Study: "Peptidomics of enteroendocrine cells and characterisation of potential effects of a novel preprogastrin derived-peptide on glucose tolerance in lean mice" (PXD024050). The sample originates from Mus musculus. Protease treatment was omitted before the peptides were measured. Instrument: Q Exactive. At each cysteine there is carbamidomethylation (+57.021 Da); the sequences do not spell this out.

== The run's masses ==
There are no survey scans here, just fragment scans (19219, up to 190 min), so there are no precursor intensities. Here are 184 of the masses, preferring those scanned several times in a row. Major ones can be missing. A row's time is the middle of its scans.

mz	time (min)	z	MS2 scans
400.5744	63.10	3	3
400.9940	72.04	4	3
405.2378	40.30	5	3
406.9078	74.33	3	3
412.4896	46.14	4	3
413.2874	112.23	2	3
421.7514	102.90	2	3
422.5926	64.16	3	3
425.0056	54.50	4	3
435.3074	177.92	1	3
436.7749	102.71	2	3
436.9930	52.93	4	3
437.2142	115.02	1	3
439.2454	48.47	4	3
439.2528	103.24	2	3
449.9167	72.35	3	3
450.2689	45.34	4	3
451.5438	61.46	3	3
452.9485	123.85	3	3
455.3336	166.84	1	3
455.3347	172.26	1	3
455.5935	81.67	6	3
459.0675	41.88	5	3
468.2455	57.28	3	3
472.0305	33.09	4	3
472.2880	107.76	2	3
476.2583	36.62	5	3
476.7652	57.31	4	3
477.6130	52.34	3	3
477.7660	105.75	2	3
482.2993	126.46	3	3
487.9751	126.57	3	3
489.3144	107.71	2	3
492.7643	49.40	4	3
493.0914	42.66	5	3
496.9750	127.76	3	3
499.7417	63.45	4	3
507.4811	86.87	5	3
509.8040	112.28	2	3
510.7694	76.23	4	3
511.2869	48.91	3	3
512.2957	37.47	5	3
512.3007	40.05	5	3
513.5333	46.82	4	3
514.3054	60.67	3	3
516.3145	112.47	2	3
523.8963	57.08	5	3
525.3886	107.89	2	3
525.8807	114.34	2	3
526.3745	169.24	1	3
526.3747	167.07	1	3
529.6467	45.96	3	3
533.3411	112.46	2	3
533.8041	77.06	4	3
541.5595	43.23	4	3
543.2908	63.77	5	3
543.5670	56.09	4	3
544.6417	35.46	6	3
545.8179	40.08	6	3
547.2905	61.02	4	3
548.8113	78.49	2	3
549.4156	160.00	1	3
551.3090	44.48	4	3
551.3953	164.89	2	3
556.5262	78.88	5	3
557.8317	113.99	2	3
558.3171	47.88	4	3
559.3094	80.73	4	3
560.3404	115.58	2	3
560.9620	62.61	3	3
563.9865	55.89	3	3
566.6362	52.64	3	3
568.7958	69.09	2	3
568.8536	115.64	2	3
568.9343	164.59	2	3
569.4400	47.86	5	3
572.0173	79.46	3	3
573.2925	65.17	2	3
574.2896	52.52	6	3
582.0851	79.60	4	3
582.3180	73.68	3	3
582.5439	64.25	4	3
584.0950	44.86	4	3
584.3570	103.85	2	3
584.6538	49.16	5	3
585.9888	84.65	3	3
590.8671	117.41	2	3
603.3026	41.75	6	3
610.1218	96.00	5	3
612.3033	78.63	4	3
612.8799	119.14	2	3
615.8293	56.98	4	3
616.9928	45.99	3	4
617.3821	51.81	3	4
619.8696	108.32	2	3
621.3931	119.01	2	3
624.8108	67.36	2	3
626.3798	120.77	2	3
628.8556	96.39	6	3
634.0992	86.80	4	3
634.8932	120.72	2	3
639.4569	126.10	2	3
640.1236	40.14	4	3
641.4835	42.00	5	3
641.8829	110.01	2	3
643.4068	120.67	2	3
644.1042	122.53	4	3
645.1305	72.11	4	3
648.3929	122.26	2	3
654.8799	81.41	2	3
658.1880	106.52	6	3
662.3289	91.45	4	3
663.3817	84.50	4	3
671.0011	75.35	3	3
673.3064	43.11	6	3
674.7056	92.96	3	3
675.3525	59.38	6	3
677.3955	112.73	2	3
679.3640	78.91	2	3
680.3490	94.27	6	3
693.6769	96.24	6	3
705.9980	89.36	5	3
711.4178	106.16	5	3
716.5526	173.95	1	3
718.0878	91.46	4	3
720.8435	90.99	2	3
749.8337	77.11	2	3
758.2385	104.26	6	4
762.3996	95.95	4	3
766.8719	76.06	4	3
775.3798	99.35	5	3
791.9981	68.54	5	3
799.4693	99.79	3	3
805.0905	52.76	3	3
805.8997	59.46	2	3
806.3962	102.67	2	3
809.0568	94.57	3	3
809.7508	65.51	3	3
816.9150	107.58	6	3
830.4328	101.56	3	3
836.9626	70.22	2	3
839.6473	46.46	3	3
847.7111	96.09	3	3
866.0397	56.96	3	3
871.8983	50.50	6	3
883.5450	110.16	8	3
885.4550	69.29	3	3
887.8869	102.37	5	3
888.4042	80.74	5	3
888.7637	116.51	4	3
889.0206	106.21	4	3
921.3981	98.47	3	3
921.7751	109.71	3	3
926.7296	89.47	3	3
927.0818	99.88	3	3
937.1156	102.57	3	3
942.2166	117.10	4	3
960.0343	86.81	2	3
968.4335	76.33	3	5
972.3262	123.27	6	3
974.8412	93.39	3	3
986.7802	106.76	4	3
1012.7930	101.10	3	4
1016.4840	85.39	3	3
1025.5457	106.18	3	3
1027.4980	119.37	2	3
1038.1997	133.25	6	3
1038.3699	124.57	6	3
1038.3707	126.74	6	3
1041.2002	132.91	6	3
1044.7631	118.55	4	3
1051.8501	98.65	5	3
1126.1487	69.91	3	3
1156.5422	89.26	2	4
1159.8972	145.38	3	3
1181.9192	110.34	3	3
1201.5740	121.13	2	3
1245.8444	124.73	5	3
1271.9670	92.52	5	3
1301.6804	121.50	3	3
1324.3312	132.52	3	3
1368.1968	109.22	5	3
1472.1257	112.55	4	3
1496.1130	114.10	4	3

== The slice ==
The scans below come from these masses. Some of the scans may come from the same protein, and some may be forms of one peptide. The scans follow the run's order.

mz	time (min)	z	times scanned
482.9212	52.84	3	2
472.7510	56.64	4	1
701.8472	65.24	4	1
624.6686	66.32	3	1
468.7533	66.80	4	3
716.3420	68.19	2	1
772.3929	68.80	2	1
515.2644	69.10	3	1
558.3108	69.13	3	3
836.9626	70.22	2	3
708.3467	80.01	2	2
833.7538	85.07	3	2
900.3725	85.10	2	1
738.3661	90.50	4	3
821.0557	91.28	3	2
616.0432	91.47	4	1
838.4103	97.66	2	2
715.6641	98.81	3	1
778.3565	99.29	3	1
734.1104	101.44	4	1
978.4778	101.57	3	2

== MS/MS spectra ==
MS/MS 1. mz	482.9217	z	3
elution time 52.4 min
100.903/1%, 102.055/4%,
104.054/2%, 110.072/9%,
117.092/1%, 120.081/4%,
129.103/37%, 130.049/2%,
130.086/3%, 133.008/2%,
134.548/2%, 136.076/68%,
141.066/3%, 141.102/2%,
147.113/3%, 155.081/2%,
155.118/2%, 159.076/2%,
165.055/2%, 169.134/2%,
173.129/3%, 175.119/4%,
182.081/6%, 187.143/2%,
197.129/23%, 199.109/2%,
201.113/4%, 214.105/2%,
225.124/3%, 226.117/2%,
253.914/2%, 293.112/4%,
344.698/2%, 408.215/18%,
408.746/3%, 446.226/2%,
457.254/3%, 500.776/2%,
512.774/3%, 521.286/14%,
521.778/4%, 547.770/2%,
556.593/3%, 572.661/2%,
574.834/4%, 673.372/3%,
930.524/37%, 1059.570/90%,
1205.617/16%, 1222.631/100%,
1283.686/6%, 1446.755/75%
First choice: [Gln->pyro-Glu]-QLYENKPRRPY
Confidence in the match: probable, 95%
Protein: Neurotensin/neuromedin N (Nts, Q9D3P9)
Peak identities: [(102.055, "immonium E"), (136.076, "immonium Y"), (182.081, "y1"), (197.129, "a2"), (225.124, "b2"), (293.112, "internal YE"), (344.698, "y5 2+"), (408.215, "y9 3+"), (408.746, "y6 2+"), (457.254, "y7-NH3 2+"), (521.286, "y8-H2O 2+"), (521.778, "y8-NH3 2+"), (930.524, "y7"), (1059.570, "y8"), (1205.617, "y9-NH3"), (1222.631, "y9"), (1446.755, "precursor")]

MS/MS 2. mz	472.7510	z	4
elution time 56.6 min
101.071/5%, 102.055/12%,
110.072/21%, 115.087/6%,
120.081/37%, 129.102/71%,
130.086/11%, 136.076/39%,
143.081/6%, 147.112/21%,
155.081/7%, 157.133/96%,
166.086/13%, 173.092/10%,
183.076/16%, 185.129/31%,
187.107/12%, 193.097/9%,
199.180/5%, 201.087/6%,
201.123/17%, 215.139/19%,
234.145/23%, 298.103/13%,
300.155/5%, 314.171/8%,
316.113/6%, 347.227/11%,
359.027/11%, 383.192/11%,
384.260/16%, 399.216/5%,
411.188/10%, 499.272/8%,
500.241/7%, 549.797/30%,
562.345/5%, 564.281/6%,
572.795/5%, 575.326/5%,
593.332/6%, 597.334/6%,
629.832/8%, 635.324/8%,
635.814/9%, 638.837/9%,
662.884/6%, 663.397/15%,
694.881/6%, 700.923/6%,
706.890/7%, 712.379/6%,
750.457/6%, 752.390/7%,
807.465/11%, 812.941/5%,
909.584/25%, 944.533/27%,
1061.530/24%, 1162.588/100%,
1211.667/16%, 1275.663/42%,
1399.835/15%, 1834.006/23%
First choice: ALEADLLTNM[Oxidation]HTSKISK
Confidence in the match: probable, 95%
Protein: Neurotensin/neuromedin N (Nts, Q9D3P9)
Peak identities: [(102.055, "immonium E"), (110.072, "immonium H"), (129.102, "y1-H2O"), (130.086, "y1-NH3"), (147.112, "y1"), (157.133, "a2"), (173.092, "internal EA-CO"), (183.076, "internal EA-H2O"), (185.129, "b2"), (201.087, "internal EA"), (201.123, "internal IS"), (215.139, "internal LT"), (234.145, "y2"), (298.103, "internal EAD-H2O"), (300.155, "internal ADL"), (314.171, "b3"), (316.113, "internal EAD"), (347.227, "y3"), (500.241, "b5"), (572.795, "y10-H2O 2+"), (629.832, "y11-NH3 2+"), (662.884, "y12-CH4SO 2+"), (663.397, "y6"), (694.881, "y12 2+"), (752.390, "y13 2+"), (1061.530, "y9"), (1162.588, "y10"), (1211.667, "y11-CH4SO"), (1275.663, "y11")]

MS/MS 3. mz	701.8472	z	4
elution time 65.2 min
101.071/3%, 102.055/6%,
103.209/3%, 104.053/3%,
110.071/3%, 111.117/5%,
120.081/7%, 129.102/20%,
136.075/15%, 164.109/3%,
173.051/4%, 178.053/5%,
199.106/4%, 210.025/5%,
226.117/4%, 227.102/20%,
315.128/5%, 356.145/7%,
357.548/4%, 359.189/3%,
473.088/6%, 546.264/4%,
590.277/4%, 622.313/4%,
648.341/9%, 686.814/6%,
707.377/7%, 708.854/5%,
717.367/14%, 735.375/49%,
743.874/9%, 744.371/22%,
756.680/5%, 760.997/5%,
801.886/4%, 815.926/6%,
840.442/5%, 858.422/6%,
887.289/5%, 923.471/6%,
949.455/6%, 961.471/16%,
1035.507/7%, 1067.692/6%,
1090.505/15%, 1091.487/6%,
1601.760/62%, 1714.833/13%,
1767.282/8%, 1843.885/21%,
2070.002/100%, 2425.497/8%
First choice: VRQYTSPEEIDAQLQAEKQKANEE
Confidence in the match: probable, 90%
Protein: 28 kDa heat- and acid-stable phosphoprotein (Pdap1, Q3UHX2)
Peak identities: [(101.071, "immonium Q"), (102.055, "immonium E"), (120.081, "b2-NH3 2+"), (136.075, "immonium Y"), (199.106, "internal PE-CO"), (227.102, "internal PE"), (315.128, "internal DAQ"), (356.145, "internal PEE"), (359.189, "b6-H2O 2+"), (590.277, "y5"), (648.341, "b5"), (686.814, "b12-NH3 2+"), (707.377, "a6"), (717.367, "b6-H2O"), (735.375, "b6"), (743.874, "y13 2+"), (961.471, "b8"), (1035.507, "y18 2+"), (1090.505, "b9"), (1601.760, "y14"), (1714.833, "y15"), (1843.885, "y16"), (2070.002, "y18")]

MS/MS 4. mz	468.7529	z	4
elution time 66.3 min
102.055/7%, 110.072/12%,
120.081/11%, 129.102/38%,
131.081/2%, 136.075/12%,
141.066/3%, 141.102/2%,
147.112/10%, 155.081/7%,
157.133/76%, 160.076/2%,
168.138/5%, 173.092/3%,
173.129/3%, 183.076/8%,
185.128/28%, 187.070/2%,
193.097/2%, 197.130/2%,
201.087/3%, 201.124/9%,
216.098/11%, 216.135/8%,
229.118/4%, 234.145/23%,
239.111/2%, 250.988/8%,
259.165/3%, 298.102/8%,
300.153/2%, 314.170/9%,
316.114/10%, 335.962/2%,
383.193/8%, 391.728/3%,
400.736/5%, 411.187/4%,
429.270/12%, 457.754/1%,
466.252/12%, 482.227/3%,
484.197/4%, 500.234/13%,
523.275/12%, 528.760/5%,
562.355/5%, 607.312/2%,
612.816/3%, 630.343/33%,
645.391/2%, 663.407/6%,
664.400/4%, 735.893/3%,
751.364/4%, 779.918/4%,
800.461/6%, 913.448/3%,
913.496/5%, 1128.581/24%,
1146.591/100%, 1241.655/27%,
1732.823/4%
Relative to scan 2, this peptide measures about 15.99 Da lighter. The peaks in common include that scan's b2, b3, b5, y1, y2 and y6. Shifted by that mass: scan 2's y10 to 1146.591.
First choice: ALEADLLTNMHTSKISK
Confidence in the match: secure, 99%
Protein: Neurotensin/neuromedin N (Nts, Q9D3P9)
Peak identities: [(102.055, "immonium E"), (110.072, "immonium H"), (129.102, "y1-H2O"), (147.112, "y1"), (157.133, "a2"), (173.092, "internal EA-CO"), (173.129, "internal IS-CO"), (183.076, "internal EA-H2O"), (185.128, "b2"), (187.070, "internal AD"), (201.087, "internal EA"), (201.124, "internal IS"), (216.098, "internal TN"), (216.135, "y2-H2O"), (229.118, "internal DL"), (234.145, "y2"), (298.102, "internal EAD-H2O"), (300.153, "internal ADL"), (314.170, "b3"), (316.114, "internal EAD"), (391.728, "y7-H2O 2+"), (400.736, "y7 2+"), (466.252, "y8 2+"), (482.227, "b5-H2O"), (484.197, "internal TNMH"), (500.234, "b5"), (523.275, "y9 2+"), (562.355, "y5"), (630.343, "y11 2+"), (645.391, "y6-H2O"), (663.407, "y6"), (779.918, "y14 2+"), (800.461, "y7"), (913.496, "y8-H2O"), (1128.581, "y10-H2O"), (1146.591, "y10"), (1241.655, "y11-H2O")]

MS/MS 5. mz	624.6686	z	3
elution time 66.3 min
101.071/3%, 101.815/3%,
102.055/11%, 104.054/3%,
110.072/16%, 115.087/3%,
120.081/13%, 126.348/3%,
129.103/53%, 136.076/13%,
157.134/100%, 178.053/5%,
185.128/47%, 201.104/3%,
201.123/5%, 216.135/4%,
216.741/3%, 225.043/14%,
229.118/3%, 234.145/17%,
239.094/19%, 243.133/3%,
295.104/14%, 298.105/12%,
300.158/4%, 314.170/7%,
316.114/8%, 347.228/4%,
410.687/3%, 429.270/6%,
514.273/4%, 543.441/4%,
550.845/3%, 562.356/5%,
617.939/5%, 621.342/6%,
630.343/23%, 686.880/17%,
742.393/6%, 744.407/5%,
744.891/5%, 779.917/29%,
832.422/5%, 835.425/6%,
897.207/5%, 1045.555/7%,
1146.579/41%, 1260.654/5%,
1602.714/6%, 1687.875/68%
The same neutral mass as scan 4, at another charge and at about the same time. Shared peaks include that scan's b2, b3, y2, y5, y10, y11 2+ and y14 2+.
First choice: ALEADLLTNMHTSKISK
Confidence in the match: secure, 99%
Protein: Neurotensin/neuromedin N (Nts, Q9D3P9)
Peak identities: [(102.055, "immonium E"), (104.054, "immonium M"), (110.072, "immonium H"), (129.103, "y1-H2O"), (157.134, "a2"), (185.128, "b2"), (201.123, "internal IS"), (216.135, "y2-H2O"), (229.118, "internal DL"), (234.145, "y2"), (243.133, "internal LE"), (298.105, "internal EAD-H2O"), (300.158, "internal ADL"), (314.170, "b3"), (316.114, "internal EAD"), (347.228, "y3"), (514.273, "y9-H2O 2+"), (562.356, "y5"), (621.342, "y11-H2O 2+"), (630.343, "y11 2+"), (686.880, "y12 2+"), (744.407, "y13 2+"), (779.917, "y14 2+"), (835.425, "y15-H2O 2+"), (1045.555, "y9"), (1146.579, "y10"), (1687.875, "y15")]

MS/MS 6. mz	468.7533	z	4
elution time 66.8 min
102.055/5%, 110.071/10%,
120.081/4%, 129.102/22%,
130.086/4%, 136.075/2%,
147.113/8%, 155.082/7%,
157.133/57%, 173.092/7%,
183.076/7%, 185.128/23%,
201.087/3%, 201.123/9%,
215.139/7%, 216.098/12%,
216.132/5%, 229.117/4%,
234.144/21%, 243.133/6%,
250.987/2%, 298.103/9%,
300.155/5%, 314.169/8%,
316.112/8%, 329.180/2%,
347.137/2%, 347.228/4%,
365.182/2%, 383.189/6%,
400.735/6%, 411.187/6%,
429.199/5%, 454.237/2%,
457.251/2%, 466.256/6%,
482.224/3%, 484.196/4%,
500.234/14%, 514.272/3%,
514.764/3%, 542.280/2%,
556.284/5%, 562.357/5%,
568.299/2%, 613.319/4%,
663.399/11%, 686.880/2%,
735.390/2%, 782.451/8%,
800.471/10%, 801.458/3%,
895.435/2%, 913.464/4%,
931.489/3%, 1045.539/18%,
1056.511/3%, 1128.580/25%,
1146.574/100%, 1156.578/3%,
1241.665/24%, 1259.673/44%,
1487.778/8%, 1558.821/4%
Same neutral mass as scan 5, in a different charge state and at about the same time. The peaks in common include scan 5's b2, b3, y2, y3, y5, y9, y10 and y12 2+.
First choice: ALEADLLTNMHTSKISK
Confidence in the match: secure, 99%
Protein: Neurotensin/neuromedin N (Nts, Q9D3P9)
Peak identities: [(102.055, "immonium E"), (110.071, "immonium H"), (129.102, "y1-H2O"), (130.086, "y1-NH3"), (147.113, "y1"), (157.133, "a2"), (173.092, "internal EA-CO"), (183.076, "internal EA-H2O"), (185.128, "b2"), (201.087, "internal EA"), (201.123, "internal IS"), (215.139, "internal LT"), (216.098, "internal TN"), (216.132, "y2-H2O"), (229.117, "internal DL"), (234.144, "y2"), (243.133, "internal LE"), (298.103, "internal EAD-H2O"), (300.155, "internal ADL"), (314.169, "b3"), (316.112, "internal EAD"), (329.180, "internal LTN"), (347.137, "internal TNM"), (347.228, "y3"), (400.735, "y7 2+"), (429.199, "internal LEAD"), (454.237, "internal HTSK"), (457.251, "y8-H2O 2+"), (466.256, "y8 2+"), (482.224, "b5-H2O"), (484.196, "internal TNMH"), (500.234, "b5"), (514.272, "y9-H2O 2+"), (514.764, "y9-NH3 2+"), (562.357, "y5"), (613.319, "b6"), (663.399, "y6"), (686.880, "y12 2+"), (735.390, "y13-H2O 2+"), (782.451, "y7-H2O"), (800.471, "y7"), (931.489, "y8"), (1045.539, "y9"), (1128.580, "y10-H2O"), (1146.574, "y10"), (1241.665, "y11-H2O"), (1259.673, "y11"), (1487.778, "y13"), (1558.821, "y14")]

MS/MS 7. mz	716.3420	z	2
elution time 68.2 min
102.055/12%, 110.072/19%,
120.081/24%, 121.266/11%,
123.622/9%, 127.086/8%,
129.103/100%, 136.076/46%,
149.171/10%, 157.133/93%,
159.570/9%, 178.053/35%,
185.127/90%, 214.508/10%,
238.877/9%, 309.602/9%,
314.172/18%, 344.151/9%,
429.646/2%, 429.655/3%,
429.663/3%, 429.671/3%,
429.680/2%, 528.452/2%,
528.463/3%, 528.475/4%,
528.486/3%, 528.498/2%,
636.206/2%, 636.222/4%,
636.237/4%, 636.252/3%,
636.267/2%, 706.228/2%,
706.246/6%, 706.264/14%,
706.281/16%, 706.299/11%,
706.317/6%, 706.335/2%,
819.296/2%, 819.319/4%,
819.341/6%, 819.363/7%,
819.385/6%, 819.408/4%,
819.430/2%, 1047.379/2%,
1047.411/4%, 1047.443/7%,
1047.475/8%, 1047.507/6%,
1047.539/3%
Compared with scan 2, the neutral mass is about 456.31 Da lighter. Shared peaks include that scan's b2 and b3. Shifted by that mass: that scan's y10 to 706.281 (y6 here), y11 to 819.363 (y7 here).
First choice: ALEADLLTNM[Oxidation]HTS
Confidence in the match: secure, 99%
Protein: Neurotensin/neuromedin N (Nts, Q9D3P9)
Peak identities: [(102.055, "immonium E"), (110.072, "immonium H"), (157.133, "a2"), (185.127, "b2"), (314.172, "b3"), (344.151, "y3"), (706.281, "y6"), (819.363, "y7"), (1047.475, "y9")]

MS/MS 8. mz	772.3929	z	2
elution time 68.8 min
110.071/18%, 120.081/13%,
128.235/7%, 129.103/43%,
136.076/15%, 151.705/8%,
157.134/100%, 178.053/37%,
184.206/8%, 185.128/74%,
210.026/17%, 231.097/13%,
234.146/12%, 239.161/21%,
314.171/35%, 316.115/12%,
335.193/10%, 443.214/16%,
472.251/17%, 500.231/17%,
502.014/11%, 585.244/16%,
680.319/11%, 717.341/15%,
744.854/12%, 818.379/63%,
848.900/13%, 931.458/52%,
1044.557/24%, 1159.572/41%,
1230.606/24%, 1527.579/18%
Against scan 4, the neutral mass is about 328.21 Da lighter. Recurring here: scan 4's b2, b3, b5 and y2. Moved by the same mass: that scan's y6 to 335.193 (y3 here), y7 to 472.251 (y4 here), y10 to 818.379 (y7 here).
First choice: ALEADLLTNMHTSK
Confidence in the match: secure, 99%
Protein: Neurotensin/neuromedin N (Nts, Q9D3P9)
Peak identities: [(110.071, "immonium H"), (129.103, "y1-H2O"), (157.134, "a2"), (185.128, "b2"), (234.146, "y2"), (314.171, "b3"), (316.115, "internal EAD"), (335.193, "y3"), (472.251, "y4"), (500.231, "b5"), (680.319, "y12 2+"), (717.341, "y6"), (818.379, "y7"), (931.458, "y8"), (1044.557, "y9"), (1159.572, "y10"), (1230.606, "y11")]

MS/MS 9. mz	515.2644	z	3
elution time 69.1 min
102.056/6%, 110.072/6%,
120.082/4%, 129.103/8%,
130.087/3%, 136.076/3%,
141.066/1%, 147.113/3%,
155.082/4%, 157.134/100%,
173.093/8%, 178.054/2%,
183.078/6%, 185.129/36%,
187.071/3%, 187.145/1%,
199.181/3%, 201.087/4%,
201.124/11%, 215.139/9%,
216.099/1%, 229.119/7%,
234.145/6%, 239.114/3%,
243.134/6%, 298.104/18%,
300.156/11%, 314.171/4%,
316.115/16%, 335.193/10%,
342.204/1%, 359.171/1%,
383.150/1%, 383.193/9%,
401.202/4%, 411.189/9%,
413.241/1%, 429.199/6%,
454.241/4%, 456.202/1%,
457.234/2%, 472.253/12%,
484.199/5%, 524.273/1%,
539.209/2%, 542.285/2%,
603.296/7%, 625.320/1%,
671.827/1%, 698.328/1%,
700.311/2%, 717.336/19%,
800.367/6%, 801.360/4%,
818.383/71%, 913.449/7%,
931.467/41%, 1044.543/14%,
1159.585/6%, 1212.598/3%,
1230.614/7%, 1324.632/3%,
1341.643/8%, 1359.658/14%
The same neutral mass as scan 8, at another charge and at about the same time. Recurring here: that scan's y3, y4, y6, y7, y8, y9, y10 and y11.
First choice: ALEADLLTNMHTSK
Confidence in the match: secure, 99%
Protein: Neurotensin/neuromedin N (Nts, Q9D3P9)
Peak identities: [(102.056, "immonium E"), (110.072, "immonium H"), (129.103, "y1-H2O"), (130.087, "y1-NH3"), (147.113, "y1"), (157.134, "a2"), (173.093, "internal EA-CO"), (183.078, "internal EA-H2O"), (185.129, "b2"), (187.071, "internal AD"), (187.145, "internal LT-CO"), (201.087, "internal EA"), (201.124, "internal DL-CO"), (215.139, "internal LT"), (216.099, "internal TN"), (229.119, "internal DL"), (234.145, "y2"), (239.114, "internal HT"), (243.134, "internal LE"), (298.104, "internal EAD-H2O"), (300.156, "internal ADL"), (314.171, "b3"), (316.115, "internal EAD"), (335.193, "y3"), (342.204, "internal DLL"), (359.171, "y6 2+"), (383.150, "internal NMH"), (413.241, "internal ADLL"), (429.199, "internal LEAD"), (454.241, "y4-H2O"), (457.234, "y8-H2O 2+"), (472.253, "y4"), (484.199, "internal TNMH"), (603.296, "y5"), (700.311, "y6-NH3"), (717.336, "y6"), (800.367, "y7-H2O"), (801.360, "y7-NH3"), (818.383, "y7"), (913.449, "y8-H2O"), (931.467, "y8"), (1044.543, "y9"), (1159.585, "y10"), (1212.598, "y11-H2O"), (1230.614, "y11"), (1341.643, "y12-H2O"), (1359.658, "y12")]

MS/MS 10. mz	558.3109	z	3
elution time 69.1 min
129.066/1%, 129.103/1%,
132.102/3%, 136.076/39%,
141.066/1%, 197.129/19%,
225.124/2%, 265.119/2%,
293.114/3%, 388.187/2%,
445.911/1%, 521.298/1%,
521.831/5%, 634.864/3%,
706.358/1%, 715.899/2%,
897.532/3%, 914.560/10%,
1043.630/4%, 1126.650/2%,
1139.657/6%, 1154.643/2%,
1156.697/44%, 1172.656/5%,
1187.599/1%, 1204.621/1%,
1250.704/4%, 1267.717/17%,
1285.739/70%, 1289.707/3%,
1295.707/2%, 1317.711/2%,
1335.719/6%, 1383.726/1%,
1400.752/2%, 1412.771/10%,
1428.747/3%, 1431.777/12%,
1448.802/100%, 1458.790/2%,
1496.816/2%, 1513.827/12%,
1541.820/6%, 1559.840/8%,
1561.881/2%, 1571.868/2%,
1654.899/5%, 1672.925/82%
Compared with scan 1, the neutral mass is about 226.17 Da heavier. Shared peaks include that scan's b2. Shifted by that mass, divided by the ion's charge: scan 1's y6 2+ to 521.831 (y8 2+ here), y7 to 1156.697 (y9 here), y8 to 1285.739 (y10 here), y9 to 1448.802 (y11 here).
First choice: [Gln->pyro-Glu]-QLYENKPRRPYIL
Confidence in the match: secure, 99%
Protein: Neurotensin/neuromedin N (Nts, Q9D3P9)
Peak identities: [(132.102, "y1"), (136.076, "immonium Y"), (197.129, "a2"), (225.124, "b2"), (265.119, "internal YE-CO"), (293.114, "internal YE"), (388.187, "b3"), (521.298, "y12 3+"), (521.831, "y8 2+"), (634.864, "y10-NH3 2+"), (706.358, "b11-NH3 2+"), (715.899, "y11-H2O 2+"), (897.532, "y7-NH3"), (914.560, "y7"), (1156.697, "y9"), (1285.739, "y10"), (1400.752, "a11"), (1428.747, "b11"), (1431.777, "y11-NH3"), (1448.802, "y11"), (1513.827, "a12"), (1541.820, "b12"), (1561.881, "y12"), (1672.925, "precursor")]

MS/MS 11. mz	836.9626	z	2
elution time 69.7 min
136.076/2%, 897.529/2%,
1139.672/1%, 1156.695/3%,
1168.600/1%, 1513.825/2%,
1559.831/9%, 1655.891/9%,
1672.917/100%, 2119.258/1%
First choice: [Gln->pyro-Glu]-QLYENKPRRPYIL
Confidence in the match: uncertain, 60%
Runners-up: something unlisted (uncertain, 40%)
Protein: Neurotensin/neuromedin N (Nts, Q9D3P9), if the peptide is right
Peak identities: [(136.076, "immonium Y"), (897.529, "y7-NH3"), (1139.672, "y9-NH3"), (1156.695, "y9"), (1168.600, "b9"), (1672.917, "precursor")]

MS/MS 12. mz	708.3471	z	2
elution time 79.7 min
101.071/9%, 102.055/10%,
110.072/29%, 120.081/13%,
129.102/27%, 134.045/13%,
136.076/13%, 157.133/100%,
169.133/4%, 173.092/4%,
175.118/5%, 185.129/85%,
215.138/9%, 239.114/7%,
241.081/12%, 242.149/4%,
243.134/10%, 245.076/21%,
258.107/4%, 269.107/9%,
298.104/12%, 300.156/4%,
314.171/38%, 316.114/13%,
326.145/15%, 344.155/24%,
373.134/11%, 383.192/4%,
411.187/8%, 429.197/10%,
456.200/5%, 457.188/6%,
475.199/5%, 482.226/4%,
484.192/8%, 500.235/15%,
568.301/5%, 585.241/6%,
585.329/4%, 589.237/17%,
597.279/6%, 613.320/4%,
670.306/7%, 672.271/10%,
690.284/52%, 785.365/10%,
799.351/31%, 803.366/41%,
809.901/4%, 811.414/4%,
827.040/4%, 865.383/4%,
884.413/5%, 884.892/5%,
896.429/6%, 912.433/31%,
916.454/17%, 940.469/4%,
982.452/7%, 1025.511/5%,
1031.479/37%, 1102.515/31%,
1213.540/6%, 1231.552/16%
Compared with scan 7, this peptide measures about 15.99 Da lighter. Recurring here: scan 7's b2, b3 and y3. Moved by the same mass: that scan's y6 to 690.284, y7 to 803.366, y9 to 1031.479.
First choice: ALEADLLTNMHTS
Confidence in the match: secure, 99%
Protein: Neurotensin/neuromedin N (Nts, Q9D3P9)
Peak identities: [(102.055, "immonium E"), (110.072, "immonium H"), (157.133, "a2"), (185.129, "b2"), (215.138, "internal LT"), (239.114, "internal HT"), (243.134, "internal LE"), (269.107, "internal MH"), (298.104, "internal EAD-H2O"), (300.156, "internal ADL"), (314.171, "b3"), (316.114, "internal EAD"), (326.145, "y3-H2O"), (344.155, "y3"), (429.197, "internal LEAD"), (457.188, "y4-H2O"), (475.199, "y4"), (482.226, "b5-H2O"), (484.192, "internal TNMH"), (500.235, "b5"), (589.237, "y5"), (613.320, "b6"), (672.271, "y6-H2O"), (690.284, "y6"), (785.365, "y7-H2O"), (803.366, "y7"), (916.454, "y8"), (1031.479, "y9"), (1102.515, "y10"), (1213.540, "y11-H2O"), (1231.552, "y11")]

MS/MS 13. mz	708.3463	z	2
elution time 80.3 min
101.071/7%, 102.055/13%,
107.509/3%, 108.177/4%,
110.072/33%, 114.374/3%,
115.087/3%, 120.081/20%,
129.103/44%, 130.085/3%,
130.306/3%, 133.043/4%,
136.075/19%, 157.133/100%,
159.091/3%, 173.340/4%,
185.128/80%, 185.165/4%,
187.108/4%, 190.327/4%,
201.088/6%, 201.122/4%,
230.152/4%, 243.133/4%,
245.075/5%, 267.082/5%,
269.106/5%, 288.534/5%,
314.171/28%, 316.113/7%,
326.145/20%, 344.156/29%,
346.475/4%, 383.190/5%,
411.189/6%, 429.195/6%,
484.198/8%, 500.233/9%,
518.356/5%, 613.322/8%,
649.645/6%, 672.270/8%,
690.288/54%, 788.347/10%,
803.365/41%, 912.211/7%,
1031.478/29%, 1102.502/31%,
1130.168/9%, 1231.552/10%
Same precursor as scan 12. The peaks in common include that scan's b5, b6, y3, y6, y7, y9, y10 and y11.
First choice: ALEADLLTNMHTS
Confidence in the match: secure, 99%
Protein: Neurotensin/neuromedin N (Nts, Q9D3P9)
Peak identities: [(102.055, "immonium E"), (110.072, "immonium H"), (157.133, "a2"), (185.128, "b2"), (201.088, "internal EA"), (243.133, "internal LE"), (269.106, "internal MH"), (314.171, "b3"), (316.113, "internal EAD"), (326.145, "y3-H2O"), (344.156, "y3"), (429.195, "internal LEAD"), (484.198, "internal TNMH"), (500.233, "b5"), (613.322, "b6"), (672.270, "y6-H2O"), (690.288, "y6"), (803.365, "y7"), (1031.478, "y9"), (1102.502, "y10"), (1231.552, "y11")]

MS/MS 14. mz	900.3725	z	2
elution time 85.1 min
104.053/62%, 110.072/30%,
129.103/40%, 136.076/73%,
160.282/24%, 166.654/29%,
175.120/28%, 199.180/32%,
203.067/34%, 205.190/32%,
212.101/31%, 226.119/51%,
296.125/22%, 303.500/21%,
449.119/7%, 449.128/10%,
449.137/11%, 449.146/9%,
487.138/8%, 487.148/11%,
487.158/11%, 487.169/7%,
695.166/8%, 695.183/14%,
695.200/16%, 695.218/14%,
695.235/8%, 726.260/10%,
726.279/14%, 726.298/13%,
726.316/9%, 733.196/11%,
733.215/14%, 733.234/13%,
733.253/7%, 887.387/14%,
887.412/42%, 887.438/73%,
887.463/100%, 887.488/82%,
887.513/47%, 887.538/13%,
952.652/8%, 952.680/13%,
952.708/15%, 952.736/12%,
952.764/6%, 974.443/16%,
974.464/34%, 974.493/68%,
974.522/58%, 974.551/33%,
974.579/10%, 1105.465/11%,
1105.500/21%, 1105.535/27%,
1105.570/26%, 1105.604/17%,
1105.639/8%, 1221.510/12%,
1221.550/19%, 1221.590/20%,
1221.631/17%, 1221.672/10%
First choice: DSMDMDMSPLRPQNY
Confidence in the match: probable, 90%
Protein: Nucleophosmin (Npm1, Q61937)
Peak identities: [(104.053, "immonium M"), (136.076, "immonium Y"), (203.067, "b2"), (296.125, "y2"), (449.137, "b4"), (695.200, "b6"), (887.463, "y7"), (974.493, "y8"), (1105.535, "y9")]

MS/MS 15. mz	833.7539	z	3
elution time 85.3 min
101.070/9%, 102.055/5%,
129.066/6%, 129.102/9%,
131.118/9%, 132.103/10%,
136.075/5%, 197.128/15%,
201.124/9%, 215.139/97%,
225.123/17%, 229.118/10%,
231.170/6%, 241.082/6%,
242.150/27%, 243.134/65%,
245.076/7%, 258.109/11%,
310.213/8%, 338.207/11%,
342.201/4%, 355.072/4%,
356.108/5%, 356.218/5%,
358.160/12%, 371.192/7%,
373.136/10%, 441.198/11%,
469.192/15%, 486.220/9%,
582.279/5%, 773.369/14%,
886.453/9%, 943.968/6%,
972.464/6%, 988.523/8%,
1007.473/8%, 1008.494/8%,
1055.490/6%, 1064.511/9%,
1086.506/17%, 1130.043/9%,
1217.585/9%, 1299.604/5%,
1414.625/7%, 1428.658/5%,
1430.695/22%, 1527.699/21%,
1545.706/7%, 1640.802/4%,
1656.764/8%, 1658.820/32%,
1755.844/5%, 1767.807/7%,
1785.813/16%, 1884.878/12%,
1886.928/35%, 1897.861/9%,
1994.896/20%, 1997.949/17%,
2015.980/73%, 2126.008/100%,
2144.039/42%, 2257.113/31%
First choice: EIIQEDILDNVNDKNEKEEVI
Confidence in the match: secure, 99%
Protein: Neurotensin/neuromedin N (Nts, Q9D3P9)
Peak identities: [(101.070, "immonium Q"), (102.055, "a1"), (132.103, "y1"), (201.124, "internal DI-CO"), (215.139, "a2"), (225.123, "b2-H2O"), (229.118, "internal DI"), (231.170, "y2"), (242.150, "internal IQ"), (243.134, "b2"), (245.076, "internal ED"), (258.109, "internal QE"), (338.207, "b3-H2O"), (342.201, "y3-H2O"), (356.218, "b3"), (358.160, "internal EDI"), (371.192, "internal IQE"), (373.136, "internal QED"), (486.220, "internal IQED"), (773.369, "y13 2+"), (886.453, "y15 2+"), (943.968, "y16 2+"), (988.523, "y8"), (1008.494, "y17 2+"), (1217.585, "y10"), (1430.695, "y12"), (1527.699, "y13-H2O"), (1640.802, "y14-H2O"), (1658.820, "y14"), (1886.928, "y16"), (1997.949, "y17-H2O"), (2015.980, "y17"), (2126.008, "y18-H2O"), (2144.039, "y18"), (2257.113, "y19")]

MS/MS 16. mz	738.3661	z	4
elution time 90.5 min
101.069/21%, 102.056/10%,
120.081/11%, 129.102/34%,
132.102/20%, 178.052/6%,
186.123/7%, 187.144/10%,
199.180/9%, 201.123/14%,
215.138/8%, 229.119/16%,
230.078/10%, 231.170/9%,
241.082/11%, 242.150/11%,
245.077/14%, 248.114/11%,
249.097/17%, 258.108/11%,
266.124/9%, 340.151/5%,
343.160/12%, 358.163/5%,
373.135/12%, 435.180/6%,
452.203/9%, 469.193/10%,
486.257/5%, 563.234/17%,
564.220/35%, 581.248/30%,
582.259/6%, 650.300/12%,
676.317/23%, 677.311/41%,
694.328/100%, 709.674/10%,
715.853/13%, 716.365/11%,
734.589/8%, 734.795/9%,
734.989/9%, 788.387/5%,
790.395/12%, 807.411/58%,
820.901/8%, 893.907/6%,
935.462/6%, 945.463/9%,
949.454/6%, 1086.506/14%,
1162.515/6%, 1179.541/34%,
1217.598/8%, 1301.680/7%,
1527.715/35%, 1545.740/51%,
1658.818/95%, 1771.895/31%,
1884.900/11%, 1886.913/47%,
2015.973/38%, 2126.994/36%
Relative to scan 15, the neutral mass is about 451.20 Da heavier. Shared peaks include that scan's y1, y2, y10, y14, y16 and y17. Shifted by that mass: scan 15's b2 to 694.328 (b5 here), b3 to 807.411 (b6 here).
First choice: QHWEIIQEDILDNVNDKNEKEEVI
Confidence in the match: secure, 99%
Protein: Neurotensin/neuromedin N (Nts, Q9D3P9)
Peak identities: [(101.069, "a1"), (102.056, "immonium E"), (132.102, "y1"), (201.123, "internal DI-CO"), (229.119, "internal DI"), (230.078, "internal DN"), (231.170, "y2"), (242.150, "internal IQ"), (245.077, "internal ED"), (248.114, "b2-H2O"), (249.097, "b2-NH3"), (258.108, "internal QE"), (266.124, "b2"), (343.160, "internal LDN"), (373.135, "internal QED"), (435.180, "b3-NH3"), (452.203, "b3"), (486.257, "y8-NH3 2+"), (563.234, "b4-H2O"), (564.220, "b4-NH3"), (581.248, "b4"), (676.317, "b5-H2O"), (694.328, "b5"), (715.853, "y12 2+"), (807.411, "b6"), (820.901, "y14-H2O 2+"), (935.462, "b7"), (1162.515, "b9-NH3"), (1179.541, "b9"), (1217.598, "y10"), (1527.715, "y13-H2O"), (1545.740, "y13"), (1658.818, "y14"), (1771.895, "y15"), (1886.913, "y16"), (2015.973, "y17"), (2126.994, "y18-NH3")]

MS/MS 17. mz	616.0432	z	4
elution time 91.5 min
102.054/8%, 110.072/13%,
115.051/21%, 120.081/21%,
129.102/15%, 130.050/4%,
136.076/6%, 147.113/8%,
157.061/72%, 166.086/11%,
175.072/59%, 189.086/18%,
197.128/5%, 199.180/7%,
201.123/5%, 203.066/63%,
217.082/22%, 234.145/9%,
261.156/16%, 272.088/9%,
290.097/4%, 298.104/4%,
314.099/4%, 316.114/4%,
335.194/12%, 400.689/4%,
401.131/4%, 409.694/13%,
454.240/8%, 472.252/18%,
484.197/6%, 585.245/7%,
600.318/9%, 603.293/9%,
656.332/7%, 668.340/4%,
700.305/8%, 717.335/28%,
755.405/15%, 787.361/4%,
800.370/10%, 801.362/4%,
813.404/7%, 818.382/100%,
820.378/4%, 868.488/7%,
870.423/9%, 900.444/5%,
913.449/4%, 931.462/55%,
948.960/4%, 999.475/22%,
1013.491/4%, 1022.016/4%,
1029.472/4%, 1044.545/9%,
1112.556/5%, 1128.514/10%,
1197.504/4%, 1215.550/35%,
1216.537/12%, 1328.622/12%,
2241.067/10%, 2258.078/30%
Relative to scan 9, the neutral mass is about 917.37 Da heavier. Shared peaks include scan 9's y2, y3, y4, y5, y6, y7, y8 and y9.
First choice: SDSEEDVRALEADLLTNMHTSK
Confidence in the match: secure, 99%
Protein: Neurotensin/neuromedin N (Nts, Q9D3P9)
Peak identities: [(102.054, "immonium E"), (110.072, "immonium H"), (129.102, "y1-H2O"), (147.113, "y1"), (175.072, "a2"), (189.086, "internal TS"), (203.066, "b2"), (217.082, "internal SE"), (234.145, "y2"), (272.088, "b3-H2O"), (290.097, "b3"), (298.104, "internal EAD-H2O"), (316.114, "internal EAD"), (335.194, "y3"), (400.689, "y7-H2O 2+"), (401.131, "b4-H2O"), (409.694, "y7 2+"), (454.240, "y4-H2O"), (472.252, "y4"), (484.197, "internal TNMH"), (600.318, "y16 3+"), (603.293, "y5"), (700.305, "y6-NH3"), (717.335, "y6"), (800.370, "y7-H2O"), (801.362, "y7-NH3"), (818.382, "y7"), (913.449, "y8-H2O"), (931.462, "y8"), (1013.491, "y18-NH3 2+"), (1022.016, "y18 2+"), (1044.545, "y9"), (2241.067, "y20-H2O")]

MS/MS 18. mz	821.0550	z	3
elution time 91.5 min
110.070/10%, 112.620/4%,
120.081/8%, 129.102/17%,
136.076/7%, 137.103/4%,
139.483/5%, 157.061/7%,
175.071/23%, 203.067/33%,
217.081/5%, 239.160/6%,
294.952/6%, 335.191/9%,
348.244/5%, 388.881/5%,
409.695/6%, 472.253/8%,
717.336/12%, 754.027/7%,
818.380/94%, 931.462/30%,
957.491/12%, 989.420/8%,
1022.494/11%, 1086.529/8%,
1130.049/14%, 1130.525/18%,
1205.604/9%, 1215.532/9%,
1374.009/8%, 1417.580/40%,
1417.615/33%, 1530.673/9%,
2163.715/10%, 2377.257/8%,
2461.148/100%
The same neutral mass as scan 17, in a different charge state and at about the same time. Shared peaks include that scan's b2, y3, y4, y6, y7, y7 2+ and y8.
First choice: SDSEEDVRALEADLLTNMHTSK
Confidence in the match: probable, 90%
Protein: Neurotensin/neuromedin N (Nts, Q9D3P9)
Peak identities: [(110.070, "immonium H"), (129.102, "y1-H2O"), (175.071, "a2"), (203.067, "b2"), (217.081, "internal SE"), (335.191, "y3"), (409.695, "y7 2+"), (472.253, "y4"), (717.336, "y6"), (818.380, "y7"), (931.462, "y8"), (957.491, "y17 2+"), (989.420, "b9"), (1086.529, "y19 2+"), (1130.049, "y20 2+"), (1417.615, "b13"), (1530.673, "b14"), (2461.148, "precursor")]

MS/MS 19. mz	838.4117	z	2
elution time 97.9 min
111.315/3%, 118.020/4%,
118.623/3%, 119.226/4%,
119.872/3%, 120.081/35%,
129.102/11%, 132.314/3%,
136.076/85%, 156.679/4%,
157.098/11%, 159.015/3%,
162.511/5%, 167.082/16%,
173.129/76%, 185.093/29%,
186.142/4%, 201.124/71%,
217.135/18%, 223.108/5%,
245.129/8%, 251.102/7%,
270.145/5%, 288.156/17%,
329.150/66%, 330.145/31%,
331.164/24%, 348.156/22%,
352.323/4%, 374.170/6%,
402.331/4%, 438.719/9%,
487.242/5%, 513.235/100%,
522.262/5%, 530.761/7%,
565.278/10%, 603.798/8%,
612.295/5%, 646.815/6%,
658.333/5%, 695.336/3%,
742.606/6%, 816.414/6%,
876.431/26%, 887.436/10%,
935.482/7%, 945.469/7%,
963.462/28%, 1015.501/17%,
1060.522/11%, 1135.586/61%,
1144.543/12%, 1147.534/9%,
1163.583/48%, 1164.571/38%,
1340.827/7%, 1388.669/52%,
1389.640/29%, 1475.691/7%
First choice: SLSPFEQRAFPSYF
Confidence in the match: secure, 99%
Protein: Cytochrome b-c1 complex subunit 8 (Uqcrq, Q9CQ69)
Peak identities: [(120.081, "immonium F"), (136.076, "immonium Y"), (157.098, "internal SP-CO"), (167.082, "internal SP-H2O"), (173.129, "a2"), (185.093, "internal SP"), (201.124, "b2"), (217.135, "internal PF-CO"), (223.108, "internal SY-CO"), (245.129, "internal PF"), (251.102, "internal SY"), (270.145, "b3-H2O"), (288.156, "b3"), (329.150, "y2"), (330.145, "internal PSY-H2O"), (348.156, "internal PSY"), (374.170, "internal PFE"), (513.235, "y4"), (658.333, "internal PFEQR"), (887.436, "y7"), (1015.501, "y8"), (1135.586, "a10"), (1144.543, "y9"), (1163.583, "b10"), (1388.669, "y11"), (1475.691, "y12")]

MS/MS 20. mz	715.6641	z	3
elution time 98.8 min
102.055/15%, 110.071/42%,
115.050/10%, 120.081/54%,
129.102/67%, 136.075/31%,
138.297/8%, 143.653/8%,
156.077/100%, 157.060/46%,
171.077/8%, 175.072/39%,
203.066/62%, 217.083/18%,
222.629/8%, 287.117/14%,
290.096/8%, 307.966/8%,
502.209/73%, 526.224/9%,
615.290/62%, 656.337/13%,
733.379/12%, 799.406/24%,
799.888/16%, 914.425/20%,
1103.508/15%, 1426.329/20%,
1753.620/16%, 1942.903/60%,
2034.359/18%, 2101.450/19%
Relative to scan 18, this peptide measures about 316.17 Da lighter. Recurring here: that scan's b2. Moved by the same mass, divided by the ion's charge: that scan's y4 to 156.077 (y1 here), y7 to 502.209 (y4 here), y8 to 615.290 (y5 here), y17 2+ to 799.406 (y14 2+ here).
First choice: SDSEEDVRALEADLLTNMH
Confidence in the match: probable, 90%
Protein: Neurotensin/neuromedin N (Nts, Q9D3P9)
Peak identities: [(102.055, "immonium E"), (110.071, "immonium H"), (156.077, "y1"), (175.072, "a2"), (203.066, "b2"), (217.083, "internal SE"), (287.117, "y2"), (290.096, "b3"), (502.209, "y4"), (615.290, "y5"), (733.379, "y13-NH3 2+"), (799.406, "y14 2+"), (914.425, "y8"), (1942.903, "y17")]

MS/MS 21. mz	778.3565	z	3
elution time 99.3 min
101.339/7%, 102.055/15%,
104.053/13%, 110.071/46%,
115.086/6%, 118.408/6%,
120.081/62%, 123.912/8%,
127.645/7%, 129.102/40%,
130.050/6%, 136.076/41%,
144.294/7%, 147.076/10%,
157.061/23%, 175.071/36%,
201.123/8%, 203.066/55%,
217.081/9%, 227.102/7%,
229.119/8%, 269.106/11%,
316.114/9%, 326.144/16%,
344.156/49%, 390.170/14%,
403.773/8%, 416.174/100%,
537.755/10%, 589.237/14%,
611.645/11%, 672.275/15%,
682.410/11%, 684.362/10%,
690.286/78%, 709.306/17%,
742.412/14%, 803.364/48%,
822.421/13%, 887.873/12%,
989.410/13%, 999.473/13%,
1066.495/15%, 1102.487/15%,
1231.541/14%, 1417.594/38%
Relative to scan 18, the neutral mass is about 128.10 Da lighter. Recurring here: that scan's b2, b9 and b13. Moved by the same mass: that scan's y4 to 344.156 (y3 here), y6 to 589.237 (y5 here), y7 to 690.286 (y6 here), y8 to 803.364 (y7 here).
First choice: SDSEEDVRALEADLLTNMHTS
Confidence in the match: probable, 90%
Protein: Neurotensin/neuromedin N (Nts, Q9D3P9)
Peak identities: [(102.055, "immonium E"), (104.053, "immonium M"), (110.071, "immonium H"), (175.071, "a2"), (201.123, "internal DL-CO"), (203.066, "b2"), (217.081, "internal SE"), (229.119, "internal DL"), (269.106, "internal MH"), (316.114, "internal EAD"), (326.144, "y3-H2O"), (344.156, "y3"), (589.237, "y5"), (672.275, "y6-H2O"), (690.286, "y6"), (709.306, "b13 2+"), (803.364, "y7"), (989.410, "b9"), (1102.487, "b10"), (1231.541, "b11"), (1417.594, "b13")]

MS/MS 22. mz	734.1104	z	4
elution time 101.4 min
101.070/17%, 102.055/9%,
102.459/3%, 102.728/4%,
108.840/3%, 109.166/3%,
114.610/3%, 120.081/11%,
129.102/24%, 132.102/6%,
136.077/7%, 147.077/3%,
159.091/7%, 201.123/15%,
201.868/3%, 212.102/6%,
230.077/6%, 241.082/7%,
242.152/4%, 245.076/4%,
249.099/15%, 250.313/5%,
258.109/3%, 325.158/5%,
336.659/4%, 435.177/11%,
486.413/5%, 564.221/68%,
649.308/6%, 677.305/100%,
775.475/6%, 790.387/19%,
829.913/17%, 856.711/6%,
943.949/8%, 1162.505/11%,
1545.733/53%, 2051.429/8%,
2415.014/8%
Compared with scan 16, this peptide measures about 17.02 Da lighter. Shared peaks include that scan's y1 and y13. Moved by the same mass: that scan's b2 to 249.099, b3 to 435.177, b4 to 564.221, b5 to 677.305, b6 to 790.387.
First choice: [Gln->pyro-Glu]-QHWEIIQEDILDNVNDKNEKEEVI
Confidence in the match: probable, 90%
Protein: Neurotensin/neuromedin N (Nts, Q9D3P9)
Peak identities: [(101.070, "immonium Q"), (102.055, "immonium E"), (132.102, "y1"), (159.091, "immonium W"), (230.077, "internal DN"), (245.076, "internal ED"), (249.099, "b2"), (258.109, "internal QE"), (435.177, "b3"), (564.221, "b4"), (649.308, "a5"), (677.305, "b5"), (790.387, "b6"), (829.913, "y14 2+"), (1162.505, "b9"), (1545.733, "y13")]

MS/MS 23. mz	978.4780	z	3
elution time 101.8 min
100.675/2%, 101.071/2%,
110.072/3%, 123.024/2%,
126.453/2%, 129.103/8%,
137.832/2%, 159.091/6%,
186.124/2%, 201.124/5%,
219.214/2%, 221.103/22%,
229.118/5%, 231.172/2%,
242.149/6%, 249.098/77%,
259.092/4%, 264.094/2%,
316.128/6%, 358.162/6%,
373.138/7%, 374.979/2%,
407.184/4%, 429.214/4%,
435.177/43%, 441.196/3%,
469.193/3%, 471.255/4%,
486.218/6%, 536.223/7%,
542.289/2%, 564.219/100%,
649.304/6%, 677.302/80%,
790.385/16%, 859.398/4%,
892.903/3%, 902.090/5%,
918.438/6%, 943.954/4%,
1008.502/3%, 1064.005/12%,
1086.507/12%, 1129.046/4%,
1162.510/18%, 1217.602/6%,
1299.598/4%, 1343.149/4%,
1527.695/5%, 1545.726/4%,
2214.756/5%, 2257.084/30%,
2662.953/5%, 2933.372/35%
Same neutral mass as scan 22, in a different charge state and at about the same time. Recurring here: that scan's b2, b3, b4, b5, b6, b9 and y13.
First choice: [Gln->pyro-Glu]-QHWEIIQEDILDNVNDKNEKEEVI
Confidence in the match: probable, 90%
Protein: Neurotensin/neuromedin N (Nts, Q9D3P9)
Peak identities: [(101.071, "immonium Q"), (110.072, "immonium H"), (159.091, "immonium W"), (201.124, "internal DI-CO"), (221.103, "a2"), (229.118, "internal DI"), (231.172, "y2"), (242.149, "internal IQ"), (249.098, "b2"), (259.092, "internal EE"), (316.128, "internal WE"), (358.162, "internal EDI"), (407.184, "a3"), (429.214, "internal WEI"), (435.177, "b3"), (486.218, "internal IQED"), (536.223, "a4"), (564.219, "b4"), (649.304, "a5"), (677.302, "b5"), (790.385, "b6"), (918.438, "b7"), (943.954, "y16 2+"), (1008.502, "y17 2+"), (1064.005, "y18-NH3 2+"), (1129.046, "y19 2+"), (1162.510, "b9"), (1217.602, "y10"), (1343.149, "y22 2+"), (1545.726, "y13"), (2257.084, "y19")]

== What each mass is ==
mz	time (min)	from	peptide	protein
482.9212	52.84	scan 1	[Gln->pyro-Glu]-QLYENKPRRPY	Nts
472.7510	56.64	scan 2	ALEADLLTNM[Oxidation]HTSKISK	Nts
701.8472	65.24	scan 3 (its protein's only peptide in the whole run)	VRQYTSPEEIDAQLQAEKQKANEE	Pdap1 (rests on one peptide)
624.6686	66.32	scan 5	ALEADLLTNMHTSKISK	Nts
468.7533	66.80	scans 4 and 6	ALEADLLTNMHTSKISK	Nts
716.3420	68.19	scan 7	ALEADLLTNM[Oxidation]HTS	Nts
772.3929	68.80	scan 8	ALEADLLTNMHTSK	Nts
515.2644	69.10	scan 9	ALEADLLTNMHTSK	Nts
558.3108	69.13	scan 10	[Gln->pyro-Glu]-QLYENKPRRPYIL	Nts
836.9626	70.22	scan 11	[Gln->pyro-Glu]-QLYENKPRRPYIL (uncertain)	Nts, if the peptide is right
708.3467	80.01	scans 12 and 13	ALEADLLTNMHTS	Nts
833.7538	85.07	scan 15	EIIQEDILDNVNDKNEKEEVI	Nts
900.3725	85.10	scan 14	DSMDMDMSPLRPQNY	Npm1
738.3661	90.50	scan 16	QHWEIIQEDILDNVNDKNEKEEVI	Nts
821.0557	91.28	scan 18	SDSEEDVRALEADLLTNMHTSK	Nts
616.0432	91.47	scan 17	SDSEEDVRALEADLLTNMHTSK	Nts
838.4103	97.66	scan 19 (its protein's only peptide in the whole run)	SLSPFEQRAFPSYF	Uqcrq (rests on one peptide)
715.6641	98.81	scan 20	SDSEEDVRALEADLLTNMH	Nts
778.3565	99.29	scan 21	SDSEEDVRALEADLLTNMHTS	Nts
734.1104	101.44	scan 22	[Gln->pyro-Glu]-QHWEIIQEDILDNVNDKNEKEEVI	Nts
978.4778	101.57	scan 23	[Gln->pyro-Glu]-QHWEIIQEDILDNVNDKNEKEEVI	Nts

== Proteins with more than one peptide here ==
- Scans 1, 2, 4, 5, 6, 7, 8, 9, 10, 12, 13, 15, 16, 17, 18, 20, 21, 22 and 23: 10 peptides of Neurotensin/neuromedin N (Nts, Q9D3P9). These scans cover residues 23-47, 116-139 and 150-162 of its 169 residues. Scan 11 may belong here too.